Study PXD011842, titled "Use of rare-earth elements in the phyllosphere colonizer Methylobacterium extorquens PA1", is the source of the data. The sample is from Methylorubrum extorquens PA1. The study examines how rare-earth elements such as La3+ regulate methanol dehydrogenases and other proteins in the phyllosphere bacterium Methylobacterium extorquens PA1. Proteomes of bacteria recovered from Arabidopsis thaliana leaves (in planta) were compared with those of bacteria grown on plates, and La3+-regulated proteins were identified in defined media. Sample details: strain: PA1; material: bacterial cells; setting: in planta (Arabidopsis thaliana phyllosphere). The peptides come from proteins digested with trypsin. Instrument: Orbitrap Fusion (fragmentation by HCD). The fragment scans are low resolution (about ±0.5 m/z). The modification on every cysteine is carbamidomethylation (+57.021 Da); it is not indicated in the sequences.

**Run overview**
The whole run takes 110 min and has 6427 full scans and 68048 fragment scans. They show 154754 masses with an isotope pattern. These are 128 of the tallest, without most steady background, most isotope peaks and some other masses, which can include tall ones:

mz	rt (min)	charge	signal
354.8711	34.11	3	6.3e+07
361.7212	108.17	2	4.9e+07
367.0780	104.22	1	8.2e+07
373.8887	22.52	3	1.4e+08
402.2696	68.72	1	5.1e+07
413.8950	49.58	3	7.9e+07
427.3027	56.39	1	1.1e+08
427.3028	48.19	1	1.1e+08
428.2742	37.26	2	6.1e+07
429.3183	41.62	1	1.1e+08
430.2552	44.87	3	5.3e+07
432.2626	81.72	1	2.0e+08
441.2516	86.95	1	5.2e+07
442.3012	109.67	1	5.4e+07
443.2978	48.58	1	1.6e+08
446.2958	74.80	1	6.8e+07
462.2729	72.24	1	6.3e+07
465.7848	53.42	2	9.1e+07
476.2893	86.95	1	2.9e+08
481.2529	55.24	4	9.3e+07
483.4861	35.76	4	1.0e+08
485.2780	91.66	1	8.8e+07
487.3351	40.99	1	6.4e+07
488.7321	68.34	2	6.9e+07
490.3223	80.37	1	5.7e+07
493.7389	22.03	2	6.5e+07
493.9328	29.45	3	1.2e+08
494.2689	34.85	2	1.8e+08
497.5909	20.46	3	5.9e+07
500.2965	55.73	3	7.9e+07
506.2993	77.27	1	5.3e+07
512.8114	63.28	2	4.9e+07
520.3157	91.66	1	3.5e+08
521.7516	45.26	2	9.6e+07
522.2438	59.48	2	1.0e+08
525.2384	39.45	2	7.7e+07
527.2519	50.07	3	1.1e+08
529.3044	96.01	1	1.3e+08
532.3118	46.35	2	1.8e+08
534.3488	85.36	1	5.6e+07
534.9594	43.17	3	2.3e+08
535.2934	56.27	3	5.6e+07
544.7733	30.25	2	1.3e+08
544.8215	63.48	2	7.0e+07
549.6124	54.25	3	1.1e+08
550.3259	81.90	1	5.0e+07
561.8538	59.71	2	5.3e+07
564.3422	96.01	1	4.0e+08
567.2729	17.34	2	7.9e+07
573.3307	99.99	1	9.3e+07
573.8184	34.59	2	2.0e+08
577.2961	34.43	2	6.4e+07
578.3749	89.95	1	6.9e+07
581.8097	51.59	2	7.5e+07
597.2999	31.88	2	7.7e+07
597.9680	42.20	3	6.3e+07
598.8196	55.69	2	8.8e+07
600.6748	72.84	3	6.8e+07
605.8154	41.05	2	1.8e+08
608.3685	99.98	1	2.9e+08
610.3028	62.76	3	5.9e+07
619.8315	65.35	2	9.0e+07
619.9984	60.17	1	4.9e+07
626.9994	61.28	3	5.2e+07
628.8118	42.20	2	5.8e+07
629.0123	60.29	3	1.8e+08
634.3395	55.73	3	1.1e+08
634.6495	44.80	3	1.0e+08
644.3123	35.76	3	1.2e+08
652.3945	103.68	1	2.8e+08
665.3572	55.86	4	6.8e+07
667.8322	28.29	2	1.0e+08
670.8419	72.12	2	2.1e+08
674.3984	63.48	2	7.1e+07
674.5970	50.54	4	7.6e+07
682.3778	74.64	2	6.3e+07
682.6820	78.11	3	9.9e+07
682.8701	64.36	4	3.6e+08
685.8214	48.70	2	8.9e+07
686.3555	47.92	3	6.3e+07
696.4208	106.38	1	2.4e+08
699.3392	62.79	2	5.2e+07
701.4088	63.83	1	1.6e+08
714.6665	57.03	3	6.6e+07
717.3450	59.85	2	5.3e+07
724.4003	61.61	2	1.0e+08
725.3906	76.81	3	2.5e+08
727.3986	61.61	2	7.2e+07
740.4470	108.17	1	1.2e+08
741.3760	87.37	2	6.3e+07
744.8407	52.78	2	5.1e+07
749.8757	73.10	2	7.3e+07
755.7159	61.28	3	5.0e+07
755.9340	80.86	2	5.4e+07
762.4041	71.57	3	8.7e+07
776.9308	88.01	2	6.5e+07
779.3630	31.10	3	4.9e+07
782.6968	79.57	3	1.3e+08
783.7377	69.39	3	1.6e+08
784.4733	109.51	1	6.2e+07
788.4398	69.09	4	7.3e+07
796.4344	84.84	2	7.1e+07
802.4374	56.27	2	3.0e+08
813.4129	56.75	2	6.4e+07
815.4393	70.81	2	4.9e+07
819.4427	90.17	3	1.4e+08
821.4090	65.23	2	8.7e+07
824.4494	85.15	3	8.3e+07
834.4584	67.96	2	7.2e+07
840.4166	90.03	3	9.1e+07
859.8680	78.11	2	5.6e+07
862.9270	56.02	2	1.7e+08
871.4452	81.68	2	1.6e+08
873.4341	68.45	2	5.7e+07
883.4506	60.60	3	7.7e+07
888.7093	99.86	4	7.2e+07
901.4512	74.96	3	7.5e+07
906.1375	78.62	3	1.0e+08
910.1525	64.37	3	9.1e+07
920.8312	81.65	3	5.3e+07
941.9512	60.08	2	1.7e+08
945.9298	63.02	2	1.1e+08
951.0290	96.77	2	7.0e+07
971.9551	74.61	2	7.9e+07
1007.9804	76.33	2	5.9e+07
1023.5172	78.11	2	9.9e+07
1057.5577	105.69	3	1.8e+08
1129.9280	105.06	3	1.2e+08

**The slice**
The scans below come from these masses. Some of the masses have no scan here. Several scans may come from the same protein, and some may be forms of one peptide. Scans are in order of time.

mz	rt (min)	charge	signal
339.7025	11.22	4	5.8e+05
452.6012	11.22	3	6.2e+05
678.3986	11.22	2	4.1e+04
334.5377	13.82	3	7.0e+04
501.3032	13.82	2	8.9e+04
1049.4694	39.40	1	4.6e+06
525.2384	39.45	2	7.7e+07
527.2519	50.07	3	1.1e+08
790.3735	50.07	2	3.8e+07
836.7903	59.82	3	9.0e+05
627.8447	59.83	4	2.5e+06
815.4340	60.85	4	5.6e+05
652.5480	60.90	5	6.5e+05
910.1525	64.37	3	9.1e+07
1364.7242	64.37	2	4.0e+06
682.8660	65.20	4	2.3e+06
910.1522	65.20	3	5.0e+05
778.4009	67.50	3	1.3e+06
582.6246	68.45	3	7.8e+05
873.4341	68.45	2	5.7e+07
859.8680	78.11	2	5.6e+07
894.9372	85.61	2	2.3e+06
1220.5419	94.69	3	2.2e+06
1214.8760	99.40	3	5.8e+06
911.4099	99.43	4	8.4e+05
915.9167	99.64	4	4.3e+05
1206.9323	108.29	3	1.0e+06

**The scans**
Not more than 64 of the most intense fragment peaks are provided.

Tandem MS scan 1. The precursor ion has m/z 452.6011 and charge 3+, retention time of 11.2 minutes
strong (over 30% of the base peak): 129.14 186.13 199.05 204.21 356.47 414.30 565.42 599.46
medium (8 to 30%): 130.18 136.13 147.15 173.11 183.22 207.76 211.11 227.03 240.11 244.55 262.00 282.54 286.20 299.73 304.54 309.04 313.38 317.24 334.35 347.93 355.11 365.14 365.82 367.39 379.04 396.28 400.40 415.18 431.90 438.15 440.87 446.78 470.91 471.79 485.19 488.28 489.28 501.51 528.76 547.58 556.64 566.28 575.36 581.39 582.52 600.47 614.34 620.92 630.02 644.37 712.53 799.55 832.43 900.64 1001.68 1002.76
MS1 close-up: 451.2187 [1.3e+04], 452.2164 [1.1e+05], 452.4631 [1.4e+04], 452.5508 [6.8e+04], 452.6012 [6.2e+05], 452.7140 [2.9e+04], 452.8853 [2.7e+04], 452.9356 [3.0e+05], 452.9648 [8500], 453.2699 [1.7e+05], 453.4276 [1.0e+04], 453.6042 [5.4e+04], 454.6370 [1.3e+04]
Peak labels: 147.15 [y1 +K], 204.21 [y2 +G], 317.24 [y3 +I], 414.30 [y4 +P], 207.76 [y4++], 599.46 [y6 +GK], 712.53 [y7 +L], 356.47 [y7++], 799.55 [y8 +S], 400.40 [y8++], 900.64 [y9 +T], 1001.68 [y10 +T], 501.51 [y10++], 565.42 [y11++ +K], 630.02 [y12++ +E], 644.37 [b6], 471.79 [b9++ +LGK], 129.14 [y1-H2O], 186.13 [y2-H2O], 396.28 [y4-H2O], 199.05 [a2], 446.78 [precursor-H2O+++], 415.18 [y4 isotope], 600.47 [y6 isotope], 1002.76 [y10 isotope]
Match: PEKTTSLGKPIGK (99%)
From: Putative PQQ-linked dehydrogenase (TK0001_4166, A0A2N9ATZ4, Methylorubrum extorquens)

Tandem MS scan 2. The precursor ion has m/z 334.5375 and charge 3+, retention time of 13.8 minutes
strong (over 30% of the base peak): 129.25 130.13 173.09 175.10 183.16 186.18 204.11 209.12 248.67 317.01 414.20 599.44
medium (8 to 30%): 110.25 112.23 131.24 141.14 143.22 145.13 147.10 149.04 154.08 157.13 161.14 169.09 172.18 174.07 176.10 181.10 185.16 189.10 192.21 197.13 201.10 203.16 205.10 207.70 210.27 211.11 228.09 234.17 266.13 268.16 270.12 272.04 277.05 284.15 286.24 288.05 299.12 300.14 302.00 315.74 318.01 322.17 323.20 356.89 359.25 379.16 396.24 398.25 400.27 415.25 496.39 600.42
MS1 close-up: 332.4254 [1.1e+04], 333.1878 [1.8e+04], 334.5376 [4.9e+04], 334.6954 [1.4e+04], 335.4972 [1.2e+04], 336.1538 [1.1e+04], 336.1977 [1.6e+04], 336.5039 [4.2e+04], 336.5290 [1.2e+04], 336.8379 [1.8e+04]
Against scan 1, the neutral mass is about 354.19 Da lighter. Recurring here: scan 1's y1, y2, y3, y4, y6 and y7++.
Peak labels: 147.10 [y1 +K], 204.11 [y2 +G], 317.01 [y3 +I], 414.20 [y4 +P], 599.44 [y6 +GK], 356.89 [y7++ +L], 203.16 [b2 +TT], 186.18 [y2-H2O], 175.10 [a2], 415.25 [y4 isotope], 600.42 [y6 isotope]
Match: TTSLGKPIGK (99%)
From: Putative PQQ-linked dehydrogenase (TK0001_4166, A0A2N9ATZ4, Methylorubrum extorquens)

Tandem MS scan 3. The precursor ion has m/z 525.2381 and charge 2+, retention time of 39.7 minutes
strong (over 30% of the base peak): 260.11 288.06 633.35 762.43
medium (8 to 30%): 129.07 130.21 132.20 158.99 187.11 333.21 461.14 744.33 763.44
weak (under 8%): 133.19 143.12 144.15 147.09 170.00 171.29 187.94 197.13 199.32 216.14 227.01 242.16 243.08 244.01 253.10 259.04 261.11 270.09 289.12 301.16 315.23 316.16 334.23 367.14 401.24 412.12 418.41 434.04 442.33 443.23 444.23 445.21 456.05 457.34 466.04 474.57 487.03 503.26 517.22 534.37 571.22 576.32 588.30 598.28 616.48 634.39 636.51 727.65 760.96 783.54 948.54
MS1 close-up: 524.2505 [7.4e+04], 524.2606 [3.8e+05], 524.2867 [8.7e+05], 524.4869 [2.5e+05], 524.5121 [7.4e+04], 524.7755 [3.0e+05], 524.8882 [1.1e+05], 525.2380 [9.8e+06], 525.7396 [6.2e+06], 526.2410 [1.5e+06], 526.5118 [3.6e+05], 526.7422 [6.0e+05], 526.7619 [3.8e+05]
Peak labels: 147.09 [y1 +K], 333.21 [y2 +W], 461.14 [y3 +Q], 576.32 [y4 +D], 633.35 [y5 +G], 762.43 [y6 +E], 948.54 [y7 +W], 288.06 [b2 +TW], 129.07 [y1-H2O], 315.23 [y2-H2O], 316.16 [y2-NH3], 443.23 [y3-H2O], 744.33 [y6-H2O], 270.09 [b2-H2O], 260.11 [a2], 158.99 [immonium W], 634.39 [y5 isotope], 763.44 [y6 isotope]
Match: TWEGDQWK (99%)
From: Putative PQQ-linked dehydrogenase (TK0001_4166, A0A2N9ATZ4, Methylorubrum extorquens)

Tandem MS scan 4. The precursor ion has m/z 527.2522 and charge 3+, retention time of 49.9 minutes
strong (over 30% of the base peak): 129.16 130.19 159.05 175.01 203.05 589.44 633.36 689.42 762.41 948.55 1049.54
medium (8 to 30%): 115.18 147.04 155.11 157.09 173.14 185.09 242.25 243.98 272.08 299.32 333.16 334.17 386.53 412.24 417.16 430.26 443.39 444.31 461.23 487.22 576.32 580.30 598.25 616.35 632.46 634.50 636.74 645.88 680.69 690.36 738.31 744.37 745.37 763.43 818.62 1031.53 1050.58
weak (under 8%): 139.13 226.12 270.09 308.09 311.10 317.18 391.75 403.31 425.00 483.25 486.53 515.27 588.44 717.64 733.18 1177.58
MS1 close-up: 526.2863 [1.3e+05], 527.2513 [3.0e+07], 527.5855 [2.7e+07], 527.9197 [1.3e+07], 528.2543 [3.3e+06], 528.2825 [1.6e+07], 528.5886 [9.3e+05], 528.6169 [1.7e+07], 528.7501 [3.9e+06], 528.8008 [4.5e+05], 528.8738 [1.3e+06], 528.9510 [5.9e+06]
Compared with scan 3, this peptide measures about 530.27 Da heavier. The peaks in common include that scan's y1, y2, y3, y4, y5, y6 and y7. Shifted by that mass: scan 3's b2 to 818.62 (b7 here).
Peak labels: 147.04 [y1 +K], 333.16 [y2 +W], 461.23 [y3 +Q], 576.32 [y4 +D], 633.36 [y5 +G], 762.41 [y6 +E], 948.55 [y7 +W], 1049.54 [y8 +T], 1177.58 [y9 +K], 589.44 [y9++], 645.88 [y10++ +L], 689.42 [y11++ +S], 733.18 [y12++ +S], 203.05 [b2 +DS], 403.31 [b4 +SL], 632.46 [b6 +KT], 818.62 [b7 +W], 717.64 [b12++], 129.16 [y1-H2O], 444.31 [y3-NH3], 616.35 [y5-NH3], 185.09 [b2-H2O], 272.08 [b3-H2O], 175.01 [a2], 159.05 [immonium W], 634.50 [y5 isotope], 763.43 [y6 isotope], 1050.58 [y8 isotope]
Match: DSSLKTWEGDQWK (99%)
From: Putative PQQ-linked dehydrogenase (TK0001_4166, A0A2N9ATZ4, Methylorubrum extorquens)

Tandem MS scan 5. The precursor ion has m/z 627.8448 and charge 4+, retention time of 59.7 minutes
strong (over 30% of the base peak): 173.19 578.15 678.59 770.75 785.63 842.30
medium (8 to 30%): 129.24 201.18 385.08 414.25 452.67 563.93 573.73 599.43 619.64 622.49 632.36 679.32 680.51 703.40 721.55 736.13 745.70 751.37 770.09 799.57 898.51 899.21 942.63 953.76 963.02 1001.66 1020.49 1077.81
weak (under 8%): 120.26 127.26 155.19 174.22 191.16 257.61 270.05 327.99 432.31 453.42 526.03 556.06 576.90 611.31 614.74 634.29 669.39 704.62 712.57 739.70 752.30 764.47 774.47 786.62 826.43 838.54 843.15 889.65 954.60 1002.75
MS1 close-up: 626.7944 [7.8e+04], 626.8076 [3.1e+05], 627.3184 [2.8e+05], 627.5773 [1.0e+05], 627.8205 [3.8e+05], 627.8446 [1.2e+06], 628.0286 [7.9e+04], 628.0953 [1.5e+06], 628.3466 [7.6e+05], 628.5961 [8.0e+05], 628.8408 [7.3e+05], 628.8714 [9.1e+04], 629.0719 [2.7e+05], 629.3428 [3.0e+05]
Against scan 1, the neutral mass is about 1152.57 Da heavier. Recurring here: scan 1's y4, y6, y7, y8 and y10. Shifted by that mass, divided by the ion's charge: scan 1's y10++ to 1077.81 (y20++ here).
Peak labels: 414.25 [y4], 599.43 [y6 +GK], 712.57 [y7 +L], 799.57 [y8 +S], 1001.66 [y10 +TT], 678.59 [y13++ +PEK], 452.67 [y13+++], 736.13 [y14++ +D], 785.63 [y15++ +V], 842.30 [y16++ +I], 898.51 [y17++ +L], 963.02 [y18++ +Q], 1077.81 [y20++ +DD], 751.37 [y21+++ +P], 770.09 [y22+++ +G], 201.18 [b2 +SI], 826.43 [b8], 129.24 [y1-H2O], 669.39 [y13-H2O++], 889.65 [y17-H2O++], 953.76 [y18-H2O++], 173.19 [a2], 1020.49 [b10-H2O or y19++], 1002.75 [y10 isotope]
Match: SIGPDDQLIVDPEKTTSLGKPIGK (99%)
From: Putative PQQ-linked dehydrogenase (TK0001_4166, A0A2N9ATZ4, Methylorubrum extorquens)

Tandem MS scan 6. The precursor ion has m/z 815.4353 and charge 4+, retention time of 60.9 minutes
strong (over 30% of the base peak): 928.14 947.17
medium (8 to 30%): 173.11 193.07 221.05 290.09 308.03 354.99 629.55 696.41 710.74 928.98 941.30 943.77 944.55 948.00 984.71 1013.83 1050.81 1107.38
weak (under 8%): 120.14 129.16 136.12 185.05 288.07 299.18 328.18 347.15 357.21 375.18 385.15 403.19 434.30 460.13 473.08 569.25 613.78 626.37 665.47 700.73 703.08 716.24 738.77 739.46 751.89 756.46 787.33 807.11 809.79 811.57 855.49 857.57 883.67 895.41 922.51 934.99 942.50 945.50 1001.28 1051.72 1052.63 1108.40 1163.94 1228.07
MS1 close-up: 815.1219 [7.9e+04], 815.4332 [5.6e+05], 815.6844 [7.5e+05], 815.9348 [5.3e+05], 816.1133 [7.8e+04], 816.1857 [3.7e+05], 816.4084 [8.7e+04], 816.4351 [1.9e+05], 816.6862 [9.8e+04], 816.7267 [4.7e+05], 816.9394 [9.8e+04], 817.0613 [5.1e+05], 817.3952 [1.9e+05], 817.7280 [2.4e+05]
Peak labels: 347.15 [y3 +SLK], 434.30 [y4 +S], 665.47 [y13++], 943.77 [y18++], 629.55 [y18+++], 1001.28 [y19++ +D], 1050.81 [y20++ +V], 1107.38 [y21++ +I], 928.14 [y26+++], 947.17 [y27+++ +G], 984.71 [y28+++ +I], 1013.83 [y29+++ +S], 221.05 [b2 +GY], 308.03 [b3 +S], 129.16 [y1-H2O], 290.09 [b3-H2O], 460.13 [b5-H2O], 787.33 [b8-H2O], 193.07 [a2], 136.12 [immonium Y]
Match: GYSIGPDDQLIVDPEKTTSLGKPIGKDSSLK (99%)
From: Putative PQQ-linked dehydrogenase (TK0001_4166, A0A2N9ATZ4, Methylorubrum extorquens)

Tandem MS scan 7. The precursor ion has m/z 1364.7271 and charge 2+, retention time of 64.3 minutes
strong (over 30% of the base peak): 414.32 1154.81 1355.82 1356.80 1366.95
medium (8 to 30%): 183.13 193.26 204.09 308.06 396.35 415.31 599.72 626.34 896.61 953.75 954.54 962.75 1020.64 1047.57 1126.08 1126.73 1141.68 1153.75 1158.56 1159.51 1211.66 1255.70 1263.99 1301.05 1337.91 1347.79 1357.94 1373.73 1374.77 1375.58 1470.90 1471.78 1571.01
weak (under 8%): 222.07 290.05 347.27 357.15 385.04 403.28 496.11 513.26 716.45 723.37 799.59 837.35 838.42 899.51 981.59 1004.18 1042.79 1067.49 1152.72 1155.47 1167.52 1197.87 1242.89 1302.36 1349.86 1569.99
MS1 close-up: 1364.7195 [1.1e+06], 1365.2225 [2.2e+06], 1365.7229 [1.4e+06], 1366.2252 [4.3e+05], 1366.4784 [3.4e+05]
Relative to scan 5, this peptide measures about 220.09 Da heavier. Recurring here: scan 5's y4, y6, y8 and y18++.
Peak labels: 204.09 [y2 +GK], 414.32 [y4 +PI], 599.72 [y6 +GK], 799.59 [y8 +SL], 1470.90 [y14], 1569.99 [y15 +V], 962.75 [y18++ +QLI], 1126.08 [y21++ +PDD], 1154.81 [y22++ +G], 1211.66 [y23++ +I], 308.06 [b3 +GYS], 1373.73 [b13], 396.35 [y4-H2O], 1337.91 [y13-H2O], 953.75 [y18-H2O++], 290.05 [b3-H2O], 403.28 [b4-H2O], 1141.68 [b11-H2O], 193.26 [a2], 415.31 [y4 isotope], 1374.77 [b13 isotope], 1471.78 [y14 isotope]
Match: GYSIGPDDQLIVDPEKTTSLGKPIGK (90%)
From: Putative PQQ-linked dehydrogenase (TK0001_4166, A0A2N9ATZ4, Methylorubrum extorquens)

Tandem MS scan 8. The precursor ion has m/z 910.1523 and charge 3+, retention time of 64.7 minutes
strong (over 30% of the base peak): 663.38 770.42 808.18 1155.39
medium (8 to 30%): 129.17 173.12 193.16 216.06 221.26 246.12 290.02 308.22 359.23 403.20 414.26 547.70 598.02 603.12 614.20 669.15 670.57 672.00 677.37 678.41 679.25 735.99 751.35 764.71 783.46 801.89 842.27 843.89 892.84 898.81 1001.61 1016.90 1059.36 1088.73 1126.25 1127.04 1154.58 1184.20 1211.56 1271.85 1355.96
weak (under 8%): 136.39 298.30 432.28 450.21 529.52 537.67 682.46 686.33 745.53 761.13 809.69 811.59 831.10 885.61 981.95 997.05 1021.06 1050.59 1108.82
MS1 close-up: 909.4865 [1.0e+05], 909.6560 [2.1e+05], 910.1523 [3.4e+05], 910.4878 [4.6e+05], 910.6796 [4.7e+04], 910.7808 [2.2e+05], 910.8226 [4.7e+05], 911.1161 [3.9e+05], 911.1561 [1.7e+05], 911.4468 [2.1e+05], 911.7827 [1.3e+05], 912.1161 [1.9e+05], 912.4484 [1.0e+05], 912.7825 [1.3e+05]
The same neutral mass as scan 7, in a different charge state and at about the same time. Recurring here: that scan's b3, y4, y21++, y22++ and y23++.
Peak labels: 414.26 [y4], 1001.61 [y10], 1355.96 [y13 +PEK], 842.27 [y16++ +IVD], 898.81 [y17++ +L], 1126.25 [y21++], 751.35 [y21+++], 1154.58 [y22++ +G], 770.42 [y22+++], 1211.56 [y23++ +I], 808.18 [y23+++], 221.26 [b2 +GY], 308.22 [b3 +S], 129.17 [y1-H2O], 290.02 [b3-H2O], 193.16 [a2], 450.21 [a5], 403.20 [b4-H2O or b8++], 678.41 [y13++ or b13-H2O++], 735.99 [y14++ or b14++]
Match: GYSIGPDDQLIVDPEKTTSLGKPIGK (90%)
From: Putative PQQ-linked dehydrogenase (TK0001_4166, A0A2N9ATZ4, Methylorubrum extorquens)

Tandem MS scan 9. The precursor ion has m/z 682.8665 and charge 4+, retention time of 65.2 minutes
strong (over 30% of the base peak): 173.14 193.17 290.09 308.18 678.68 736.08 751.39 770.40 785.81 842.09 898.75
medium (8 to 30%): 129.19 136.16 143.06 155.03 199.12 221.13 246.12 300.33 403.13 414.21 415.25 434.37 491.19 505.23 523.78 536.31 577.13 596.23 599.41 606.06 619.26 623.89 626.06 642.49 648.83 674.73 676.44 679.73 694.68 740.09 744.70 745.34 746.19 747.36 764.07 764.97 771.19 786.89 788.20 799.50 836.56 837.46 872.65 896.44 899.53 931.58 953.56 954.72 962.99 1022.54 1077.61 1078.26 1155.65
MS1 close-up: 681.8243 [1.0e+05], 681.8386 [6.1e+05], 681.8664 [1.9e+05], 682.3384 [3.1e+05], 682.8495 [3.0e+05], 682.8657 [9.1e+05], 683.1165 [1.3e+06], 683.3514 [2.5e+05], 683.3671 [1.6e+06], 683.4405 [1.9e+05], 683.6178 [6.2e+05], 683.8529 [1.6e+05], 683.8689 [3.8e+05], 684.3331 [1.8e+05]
The same neutral mass as scan 8, at another charge and at about the same time. Recurring here: that scan's b2, b3, y4, y16++, y17++, y21+++ and y22+++.
Peak labels: 414.21 [y4], 599.41 [y6 +GK], 799.50 [y8 +SL], 785.81 [y15++], 842.09 [y16++ +I], 898.75 [y17++ +L], 962.99 [y18++ +Q], 1077.61 [y20++ +DD], 751.39 [y21+++ +P], 770.40 [y22+++ +G], 221.13 [b2 +GY], 308.18 [b3 +S], 129.19 [y1-H2O], 290.09 [b3-H2O], 193.17 [a2], 300.33 [y6++ or y3-NH3], 403.13 [b4-H2O or b8++], 736.08 [y14++ or b14++], 136.16 [immonium Y]
Match: GYSIGPDDQLIVDPEKTTSLGKPIGK (99%)
From: Putative PQQ-linked dehydrogenase (TK0001_4166, A0A2N9ATZ4, Methylorubrum extorquens)

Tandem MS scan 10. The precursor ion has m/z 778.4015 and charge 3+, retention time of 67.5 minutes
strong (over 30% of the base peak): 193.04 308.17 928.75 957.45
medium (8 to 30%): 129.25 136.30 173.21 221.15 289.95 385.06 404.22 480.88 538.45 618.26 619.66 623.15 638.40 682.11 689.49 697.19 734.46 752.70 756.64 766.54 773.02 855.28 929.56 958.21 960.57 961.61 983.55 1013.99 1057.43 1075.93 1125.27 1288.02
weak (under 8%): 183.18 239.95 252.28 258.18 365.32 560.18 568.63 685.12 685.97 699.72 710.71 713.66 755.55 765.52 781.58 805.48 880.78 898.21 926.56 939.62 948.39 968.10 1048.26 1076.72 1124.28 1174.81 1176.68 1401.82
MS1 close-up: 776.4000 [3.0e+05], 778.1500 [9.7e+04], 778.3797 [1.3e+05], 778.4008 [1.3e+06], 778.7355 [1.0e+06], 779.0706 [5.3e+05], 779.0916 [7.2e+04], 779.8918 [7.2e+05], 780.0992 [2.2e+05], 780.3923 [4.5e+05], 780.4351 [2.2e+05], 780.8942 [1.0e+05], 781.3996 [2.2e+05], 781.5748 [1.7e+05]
Relative to scan 8, the neutral mass is about 395.25 Da lighter. Recurring here: scan 8's b2 and b3. Moved by the same mass, divided by the ion's charge: scan 8's y13 to 960.57 (y9 here), y21++ to 928.75 (y17++ here), y21+++ to 619.66 (y17+++ here), y22++ to 957.45 (y18++ here), y22+++ to 638.40 (y18+++ here).
Peak labels: 404.22 [y4], 734.46 [y7 +KTT], 960.57 [y9 +PE], 480.88 [y9++], 538.45 [y10++ +D], 1174.81 [y11 +V], 928.75 [y17++], 619.66 [y17+++], 957.45 [y18++ +G], 638.40 [y18+++], 1013.99 [y19++ +I], 1057.43 [y20++ +S], 221.15 [b2 +GY], 308.17 [b3 +S], 805.48 [b8], 129.25 [y1-H2O], 1048.26 [y20-H2O++], 193.04 [a2], 136.30 [immonium Y]
Match: GYSIGPDDQLIVDPEKTTSLGK (99%)
From: Putative PQQ-linked dehydrogenase (TK0001_4166, A0A2N9ATZ4, Methylorubrum extorquens)

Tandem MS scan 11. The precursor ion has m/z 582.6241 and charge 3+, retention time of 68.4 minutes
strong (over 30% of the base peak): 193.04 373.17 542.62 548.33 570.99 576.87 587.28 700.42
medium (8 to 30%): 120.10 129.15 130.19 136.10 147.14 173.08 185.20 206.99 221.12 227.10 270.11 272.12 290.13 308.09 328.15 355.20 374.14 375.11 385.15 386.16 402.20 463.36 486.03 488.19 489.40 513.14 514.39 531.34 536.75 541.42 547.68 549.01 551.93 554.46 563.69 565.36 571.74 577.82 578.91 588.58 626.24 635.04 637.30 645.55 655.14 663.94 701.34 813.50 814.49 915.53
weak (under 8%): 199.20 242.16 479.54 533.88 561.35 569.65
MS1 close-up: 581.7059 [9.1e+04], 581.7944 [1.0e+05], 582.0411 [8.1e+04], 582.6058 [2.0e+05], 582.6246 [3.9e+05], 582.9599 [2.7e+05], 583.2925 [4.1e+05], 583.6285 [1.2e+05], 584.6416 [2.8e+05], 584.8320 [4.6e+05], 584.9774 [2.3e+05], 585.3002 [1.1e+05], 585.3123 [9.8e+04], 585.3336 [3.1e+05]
Compared with scan 10, the neutral mass is about 587.33 Da lighter. Shared peaks include scan 10's b2 and b3. Moved by the same mass, divided by the ion's charge: scan 10's y7 to 147.14 (y1 here), y9 to 373.17 (y3 here), y11 to 587.28 (y5 here), y17++ to 635.04 (y11++ here).
Peak labels: 147.14 [y1 +K], 373.17 [y3 +PE], 488.19 [y4 +D], 587.28 [y5 +V], 700.42 [y6 +I], 813.50 [y7 +L], 635.04 [y11++], 221.12 [b2 +GY], 308.09 [b3 +S], 355.20 [y3-H2O], 290.13 [b3-H2O], 193.04 [a2], 576.87 [precursor-H2O+++], 136.10 [immonium Y], 374.14 [y3 isotope], 701.34 [y6 isotope]
Match: GYSIGPDDQLIVDPEK (99%)
From: Putative PQQ-linked dehydrogenase (TK0001_4166, A0A2N9ATZ4, Methylorubrum extorquens)

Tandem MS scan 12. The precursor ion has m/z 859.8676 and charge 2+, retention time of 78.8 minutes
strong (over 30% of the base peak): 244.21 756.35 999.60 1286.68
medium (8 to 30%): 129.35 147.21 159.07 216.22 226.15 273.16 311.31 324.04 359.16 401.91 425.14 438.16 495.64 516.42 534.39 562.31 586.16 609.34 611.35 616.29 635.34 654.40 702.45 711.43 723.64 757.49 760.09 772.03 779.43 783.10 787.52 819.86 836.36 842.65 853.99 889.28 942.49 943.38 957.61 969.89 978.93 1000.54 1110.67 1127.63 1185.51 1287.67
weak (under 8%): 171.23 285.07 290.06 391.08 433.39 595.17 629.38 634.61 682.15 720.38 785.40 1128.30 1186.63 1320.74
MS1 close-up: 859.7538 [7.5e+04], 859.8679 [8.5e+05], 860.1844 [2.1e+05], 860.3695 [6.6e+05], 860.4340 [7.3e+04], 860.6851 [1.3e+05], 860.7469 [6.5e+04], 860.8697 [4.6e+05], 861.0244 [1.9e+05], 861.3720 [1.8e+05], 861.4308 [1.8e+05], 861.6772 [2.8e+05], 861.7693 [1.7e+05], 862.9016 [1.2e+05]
Peak labels: 147.21 [y1 +K], 244.21 [y2 +P], 359.16 [y3 +D], 609.34 [y5 +SY], 756.35 [y6 +F], 942.49 [y7 +W], 999.60 [y8 +G], 1185.51 [y9 +W], 1286.68 [y10 +T], 216.22 [b3 +TGG], 273.16 [b4 +G], 433.39 [b5 +C], 534.39 [b6 +T], 720.38 [b7 +W], 1110.67 [b10 +GWF], 226.15 [y2-H2O], 516.42 [b6-H2O], 702.45 [b7-H2O], 757.49 [y6 isotope], 1000.54 [y8 isotope], 1186.63 [y9 isotope], 1287.67 [y10 isotope]
Match: TGGGCTWGWFSYDPK (99%)
From: Putative PQQ-linked dehydrogenase (TK0001_4166, A0A2N9ATZ4, Methylorubrum extorquens)

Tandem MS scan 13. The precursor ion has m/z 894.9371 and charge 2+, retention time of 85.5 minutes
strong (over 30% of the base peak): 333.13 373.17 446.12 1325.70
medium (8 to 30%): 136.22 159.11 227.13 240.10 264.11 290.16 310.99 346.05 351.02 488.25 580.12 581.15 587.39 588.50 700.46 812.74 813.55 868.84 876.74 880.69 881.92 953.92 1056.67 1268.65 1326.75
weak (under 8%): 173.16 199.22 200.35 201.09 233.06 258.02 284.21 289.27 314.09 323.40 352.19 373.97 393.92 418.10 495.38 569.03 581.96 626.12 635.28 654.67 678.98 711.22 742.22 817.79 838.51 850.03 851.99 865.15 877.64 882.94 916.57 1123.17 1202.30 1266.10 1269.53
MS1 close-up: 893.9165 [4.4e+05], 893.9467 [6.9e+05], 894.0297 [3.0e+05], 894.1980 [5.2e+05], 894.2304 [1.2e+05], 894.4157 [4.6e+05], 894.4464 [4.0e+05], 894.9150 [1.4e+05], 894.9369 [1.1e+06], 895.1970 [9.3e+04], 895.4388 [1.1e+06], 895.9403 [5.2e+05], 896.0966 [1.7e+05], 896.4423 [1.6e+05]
Compared with scan 11, the neutral mass is about 43.01 Da heavier. Shared peaks include scan 11's y3, y4, y5, y6 and y7. Moved by the same mass: scan 11's b2 to 264.11, b3 to 351.02.
Peak labels: 373.17 [y3 +PEK], 488.25 [y4 +D], 587.39 [y5 +V], 700.46 [y6 +I], 813.55 [y7 +L], 1056.67 [y9 +DQ], 1268.65 [y11 +PD], 1325.70 [y12 +G], 264.11 [b2 +[Carbamyl]-GY], 351.02 [b3 +S], 258.02 [y2-H2O], 333.13 [b3-H2O], 446.12 [b4-H2O], 136.22 [immonium Y], 352.19 [b3 isotope], 588.50 [y5 isotope], 1269.53 [y11 isotope], 1326.75 [y12 isotope]
Match: [Carbamyl]-GYSIGPDDQLIVDPEK (85%)
From: Putative PQQ-linked dehydrogenase (TK0001_4166, A0A2N9ATZ4, Methylorubrum extorquens)

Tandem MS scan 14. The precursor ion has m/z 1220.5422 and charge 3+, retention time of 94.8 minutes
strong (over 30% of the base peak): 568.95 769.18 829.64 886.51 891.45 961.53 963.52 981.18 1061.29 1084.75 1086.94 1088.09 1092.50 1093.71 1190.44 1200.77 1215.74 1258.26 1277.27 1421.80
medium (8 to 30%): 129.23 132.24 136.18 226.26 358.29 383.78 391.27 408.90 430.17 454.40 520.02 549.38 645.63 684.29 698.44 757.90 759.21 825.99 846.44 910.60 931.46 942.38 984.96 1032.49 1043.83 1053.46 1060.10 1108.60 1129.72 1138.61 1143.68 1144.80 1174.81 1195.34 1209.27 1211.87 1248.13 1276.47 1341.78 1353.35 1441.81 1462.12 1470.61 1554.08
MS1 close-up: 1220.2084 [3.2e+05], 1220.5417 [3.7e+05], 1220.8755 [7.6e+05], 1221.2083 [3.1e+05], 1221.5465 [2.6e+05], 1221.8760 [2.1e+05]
Peak labels: 358.29 [y3 +NPK], 829.64 [y7], 1470.61 [y13], 1043.83 [y18++], 1092.50 [y19++ +P], 1441.81 [y24++], 961.53 [y24+++], 1129.72 [y28+++], 963.52 [b9], 1258.26 [b21++], 129.23 [y1-H2O], 226.26 [y2-H2O], 759.21 [b8-H2O], 136.18 [immonium Y]
Match: TGGGCTWGWFSYDPKLDLM[Oxidation]YYGSGNPSTWNPK selected as M+1 (85%)
From: Putative PQQ-linked dehydrogenase (TK0001_4166, A0A2N9ATZ4, Methylorubrum extorquens)

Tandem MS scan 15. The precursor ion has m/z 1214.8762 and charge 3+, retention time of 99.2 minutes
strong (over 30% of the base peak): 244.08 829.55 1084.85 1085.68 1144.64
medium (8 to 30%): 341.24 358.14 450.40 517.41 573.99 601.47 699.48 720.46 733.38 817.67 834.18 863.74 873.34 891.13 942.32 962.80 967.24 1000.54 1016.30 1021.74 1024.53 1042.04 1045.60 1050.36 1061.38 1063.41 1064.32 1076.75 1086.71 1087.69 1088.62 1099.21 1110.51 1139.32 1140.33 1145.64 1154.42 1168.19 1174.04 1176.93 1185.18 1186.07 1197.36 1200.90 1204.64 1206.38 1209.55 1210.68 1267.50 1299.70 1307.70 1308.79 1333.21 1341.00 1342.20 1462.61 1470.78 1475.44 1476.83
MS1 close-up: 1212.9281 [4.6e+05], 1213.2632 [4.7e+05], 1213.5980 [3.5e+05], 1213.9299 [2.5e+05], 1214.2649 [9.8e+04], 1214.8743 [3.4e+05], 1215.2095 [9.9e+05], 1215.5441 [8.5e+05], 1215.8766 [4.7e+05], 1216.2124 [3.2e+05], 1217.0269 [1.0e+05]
Against scan 12, the neutral mass is about 1923.89 Da heavier. The peaks in common include that scan's b7, b10 and y2.
Peak labels: 244.08 [y2 +PK], 829.55 [y7], 1000.54 [y9 +GN], 1087.69 [y10 +S], 1144.64 [y11 +G], 1307.70 [y12 +Y], 1470.78 [y13 +Y], 1084.85 [y19++], 1267.50 [y22++ +SYD], 1341.00 [y23++ +F], 720.46 [b7], 1110.51 [b10 +GWF], 1021.74 [b18++], 341.24 [y3-NH3], 1145.64 [y11 isotope], 1308.79 [y12 isotope]
Match: TGGGCTWGWFSYDPKLDLMYYGSGNPSTWNPK (90%)
From: Putative PQQ-linked dehydrogenase (TK0001_4166, A0A2N9ATZ4, Methylorubrum extorquens)

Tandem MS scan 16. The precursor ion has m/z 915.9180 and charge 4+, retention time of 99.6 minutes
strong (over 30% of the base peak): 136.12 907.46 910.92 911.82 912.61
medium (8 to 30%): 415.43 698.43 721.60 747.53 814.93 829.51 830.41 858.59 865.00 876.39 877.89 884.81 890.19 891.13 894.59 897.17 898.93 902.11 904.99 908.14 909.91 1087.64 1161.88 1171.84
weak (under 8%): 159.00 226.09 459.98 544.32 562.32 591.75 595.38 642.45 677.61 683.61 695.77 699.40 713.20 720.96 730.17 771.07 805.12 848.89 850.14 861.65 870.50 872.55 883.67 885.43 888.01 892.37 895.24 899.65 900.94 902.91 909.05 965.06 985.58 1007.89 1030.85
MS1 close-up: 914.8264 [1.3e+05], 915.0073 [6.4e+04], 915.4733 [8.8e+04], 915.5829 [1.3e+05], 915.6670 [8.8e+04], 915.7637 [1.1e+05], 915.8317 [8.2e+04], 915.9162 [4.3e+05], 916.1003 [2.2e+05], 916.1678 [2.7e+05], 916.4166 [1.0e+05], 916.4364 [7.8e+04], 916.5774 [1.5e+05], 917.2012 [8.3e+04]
Peak labels: no ion series assigned
Match: none found

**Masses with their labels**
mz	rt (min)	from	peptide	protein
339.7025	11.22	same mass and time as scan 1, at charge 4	PEKTTSLGKPIGK	Putative PQQ-linked dehydrogenase (A0A2N9ATZ4)
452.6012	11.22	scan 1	PEKTTSLGKPIGK	Putative PQQ-linked dehydrogenase (A0A2N9ATZ4)
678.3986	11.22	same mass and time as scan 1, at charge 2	PEKTTSLGKPIGK	Putative PQQ-linked dehydrogenase (A0A2N9ATZ4)
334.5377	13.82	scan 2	TTSLGKPIGK	Putative PQQ-linked dehydrogenase (A0A2N9ATZ4)
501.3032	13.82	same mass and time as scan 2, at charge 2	TTSLGKPIGK	Putative PQQ-linked dehydrogenase (A0A2N9ATZ4)
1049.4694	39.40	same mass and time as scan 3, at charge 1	TWEGDQWK	Putative PQQ-linked dehydrogenase (A0A2N9ATZ4)
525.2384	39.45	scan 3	TWEGDQWK	Putative PQQ-linked dehydrogenase (A0A2N9ATZ4)
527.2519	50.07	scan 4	DSSLKTWEGDQWK	Putative PQQ-linked dehydrogenase (A0A2N9ATZ4)
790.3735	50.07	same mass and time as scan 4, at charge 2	DSSLKTWEGDQWK	Putative PQQ-linked dehydrogenase (A0A2N9ATZ4)
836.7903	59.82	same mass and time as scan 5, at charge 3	SIGPDDQLIVDPEKTTSLGKPIGK	Putative PQQ-linked dehydrogenase (A0A2N9ATZ4)
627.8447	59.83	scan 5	SIGPDDQLIVDPEKTTSLGKPIGK	Putative PQQ-linked dehydrogenase (A0A2N9ATZ4)
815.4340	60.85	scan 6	GYSIGPDDQLIVDPEKTTSLGKPIGKDSSLK	Putative PQQ-linked dehydrogenase (A0A2N9ATZ4)
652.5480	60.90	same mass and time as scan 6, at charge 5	GYSIGPDDQLIVDPEKTTSLGKPIGKDSSLK	Putative PQQ-linked dehydrogenase (A0A2N9ATZ4)
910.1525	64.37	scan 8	GYSIGPDDQLIVDPEKTTSLGKPIGK	Putative PQQ-linked dehydrogenase (A0A2N9ATZ4)
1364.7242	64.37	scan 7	GYSIGPDDQLIVDPEKTTSLGKPIGK	Putative PQQ-linked dehydrogenase (A0A2N9ATZ4)
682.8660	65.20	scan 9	GYSIGPDDQLIVDPEKTTSLGKPIGK	Putative PQQ-linked dehydrogenase (A0A2N9ATZ4)
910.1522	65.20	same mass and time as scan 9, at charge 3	GYSIGPDDQLIVDPEKTTSLGKPIGK	Putative PQQ-linked dehydrogenase (A0A2N9ATZ4)
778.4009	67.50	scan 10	GYSIGPDDQLIVDPEKTTSLGK	Putative PQQ-linked dehydrogenase (A0A2N9ATZ4)
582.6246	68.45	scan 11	GYSIGPDDQLIVDPEK	Putative PQQ-linked dehydrogenase (A0A2N9ATZ4)
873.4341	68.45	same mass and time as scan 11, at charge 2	GYSIGPDDQLIVDPEK	Putative PQQ-linked dehydrogenase (A0A2N9ATZ4)
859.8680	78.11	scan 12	TGGGCTWGWFSYDPK	Putative PQQ-linked dehydrogenase (A0A2N9ATZ4)
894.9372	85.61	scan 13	[Carbamyl]-GYSIGPDDQLIVDPEK	Putative PQQ-linked dehydrogenase (A0A2N9ATZ4)
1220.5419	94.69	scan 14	TGGGCTWGWFSYDPKLDLM[Oxidation]YYGSGNPSTWNPK selected as M+1	Putative PQQ-linked dehydrogenase (A0A2N9ATZ4)
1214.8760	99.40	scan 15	TGGGCTWGWFSYDPKLDLMYYGSGNPSTWNPK	Putative PQQ-linked dehydrogenase (A0A2N9ATZ4)
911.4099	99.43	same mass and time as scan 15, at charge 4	TGGGCTWGWFSYDPKLDLMYYGSGNPSTWNPK	Putative PQQ-linked dehydrogenase (A0A2N9ATZ4)
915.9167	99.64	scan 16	unassigned	-
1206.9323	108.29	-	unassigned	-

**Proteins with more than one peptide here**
- Scans 1, 2, 3, 4, 5, 6, 7, 8, 9, 10, 11, 12, 13, 14 and 15: 11 peptides of Putative PQQ-linked dehydrogenase (TK0001_4166, A0A2N9ATZ4, Methylorubrum extorquens). These scans cover residues 218-288 of its 606 residues.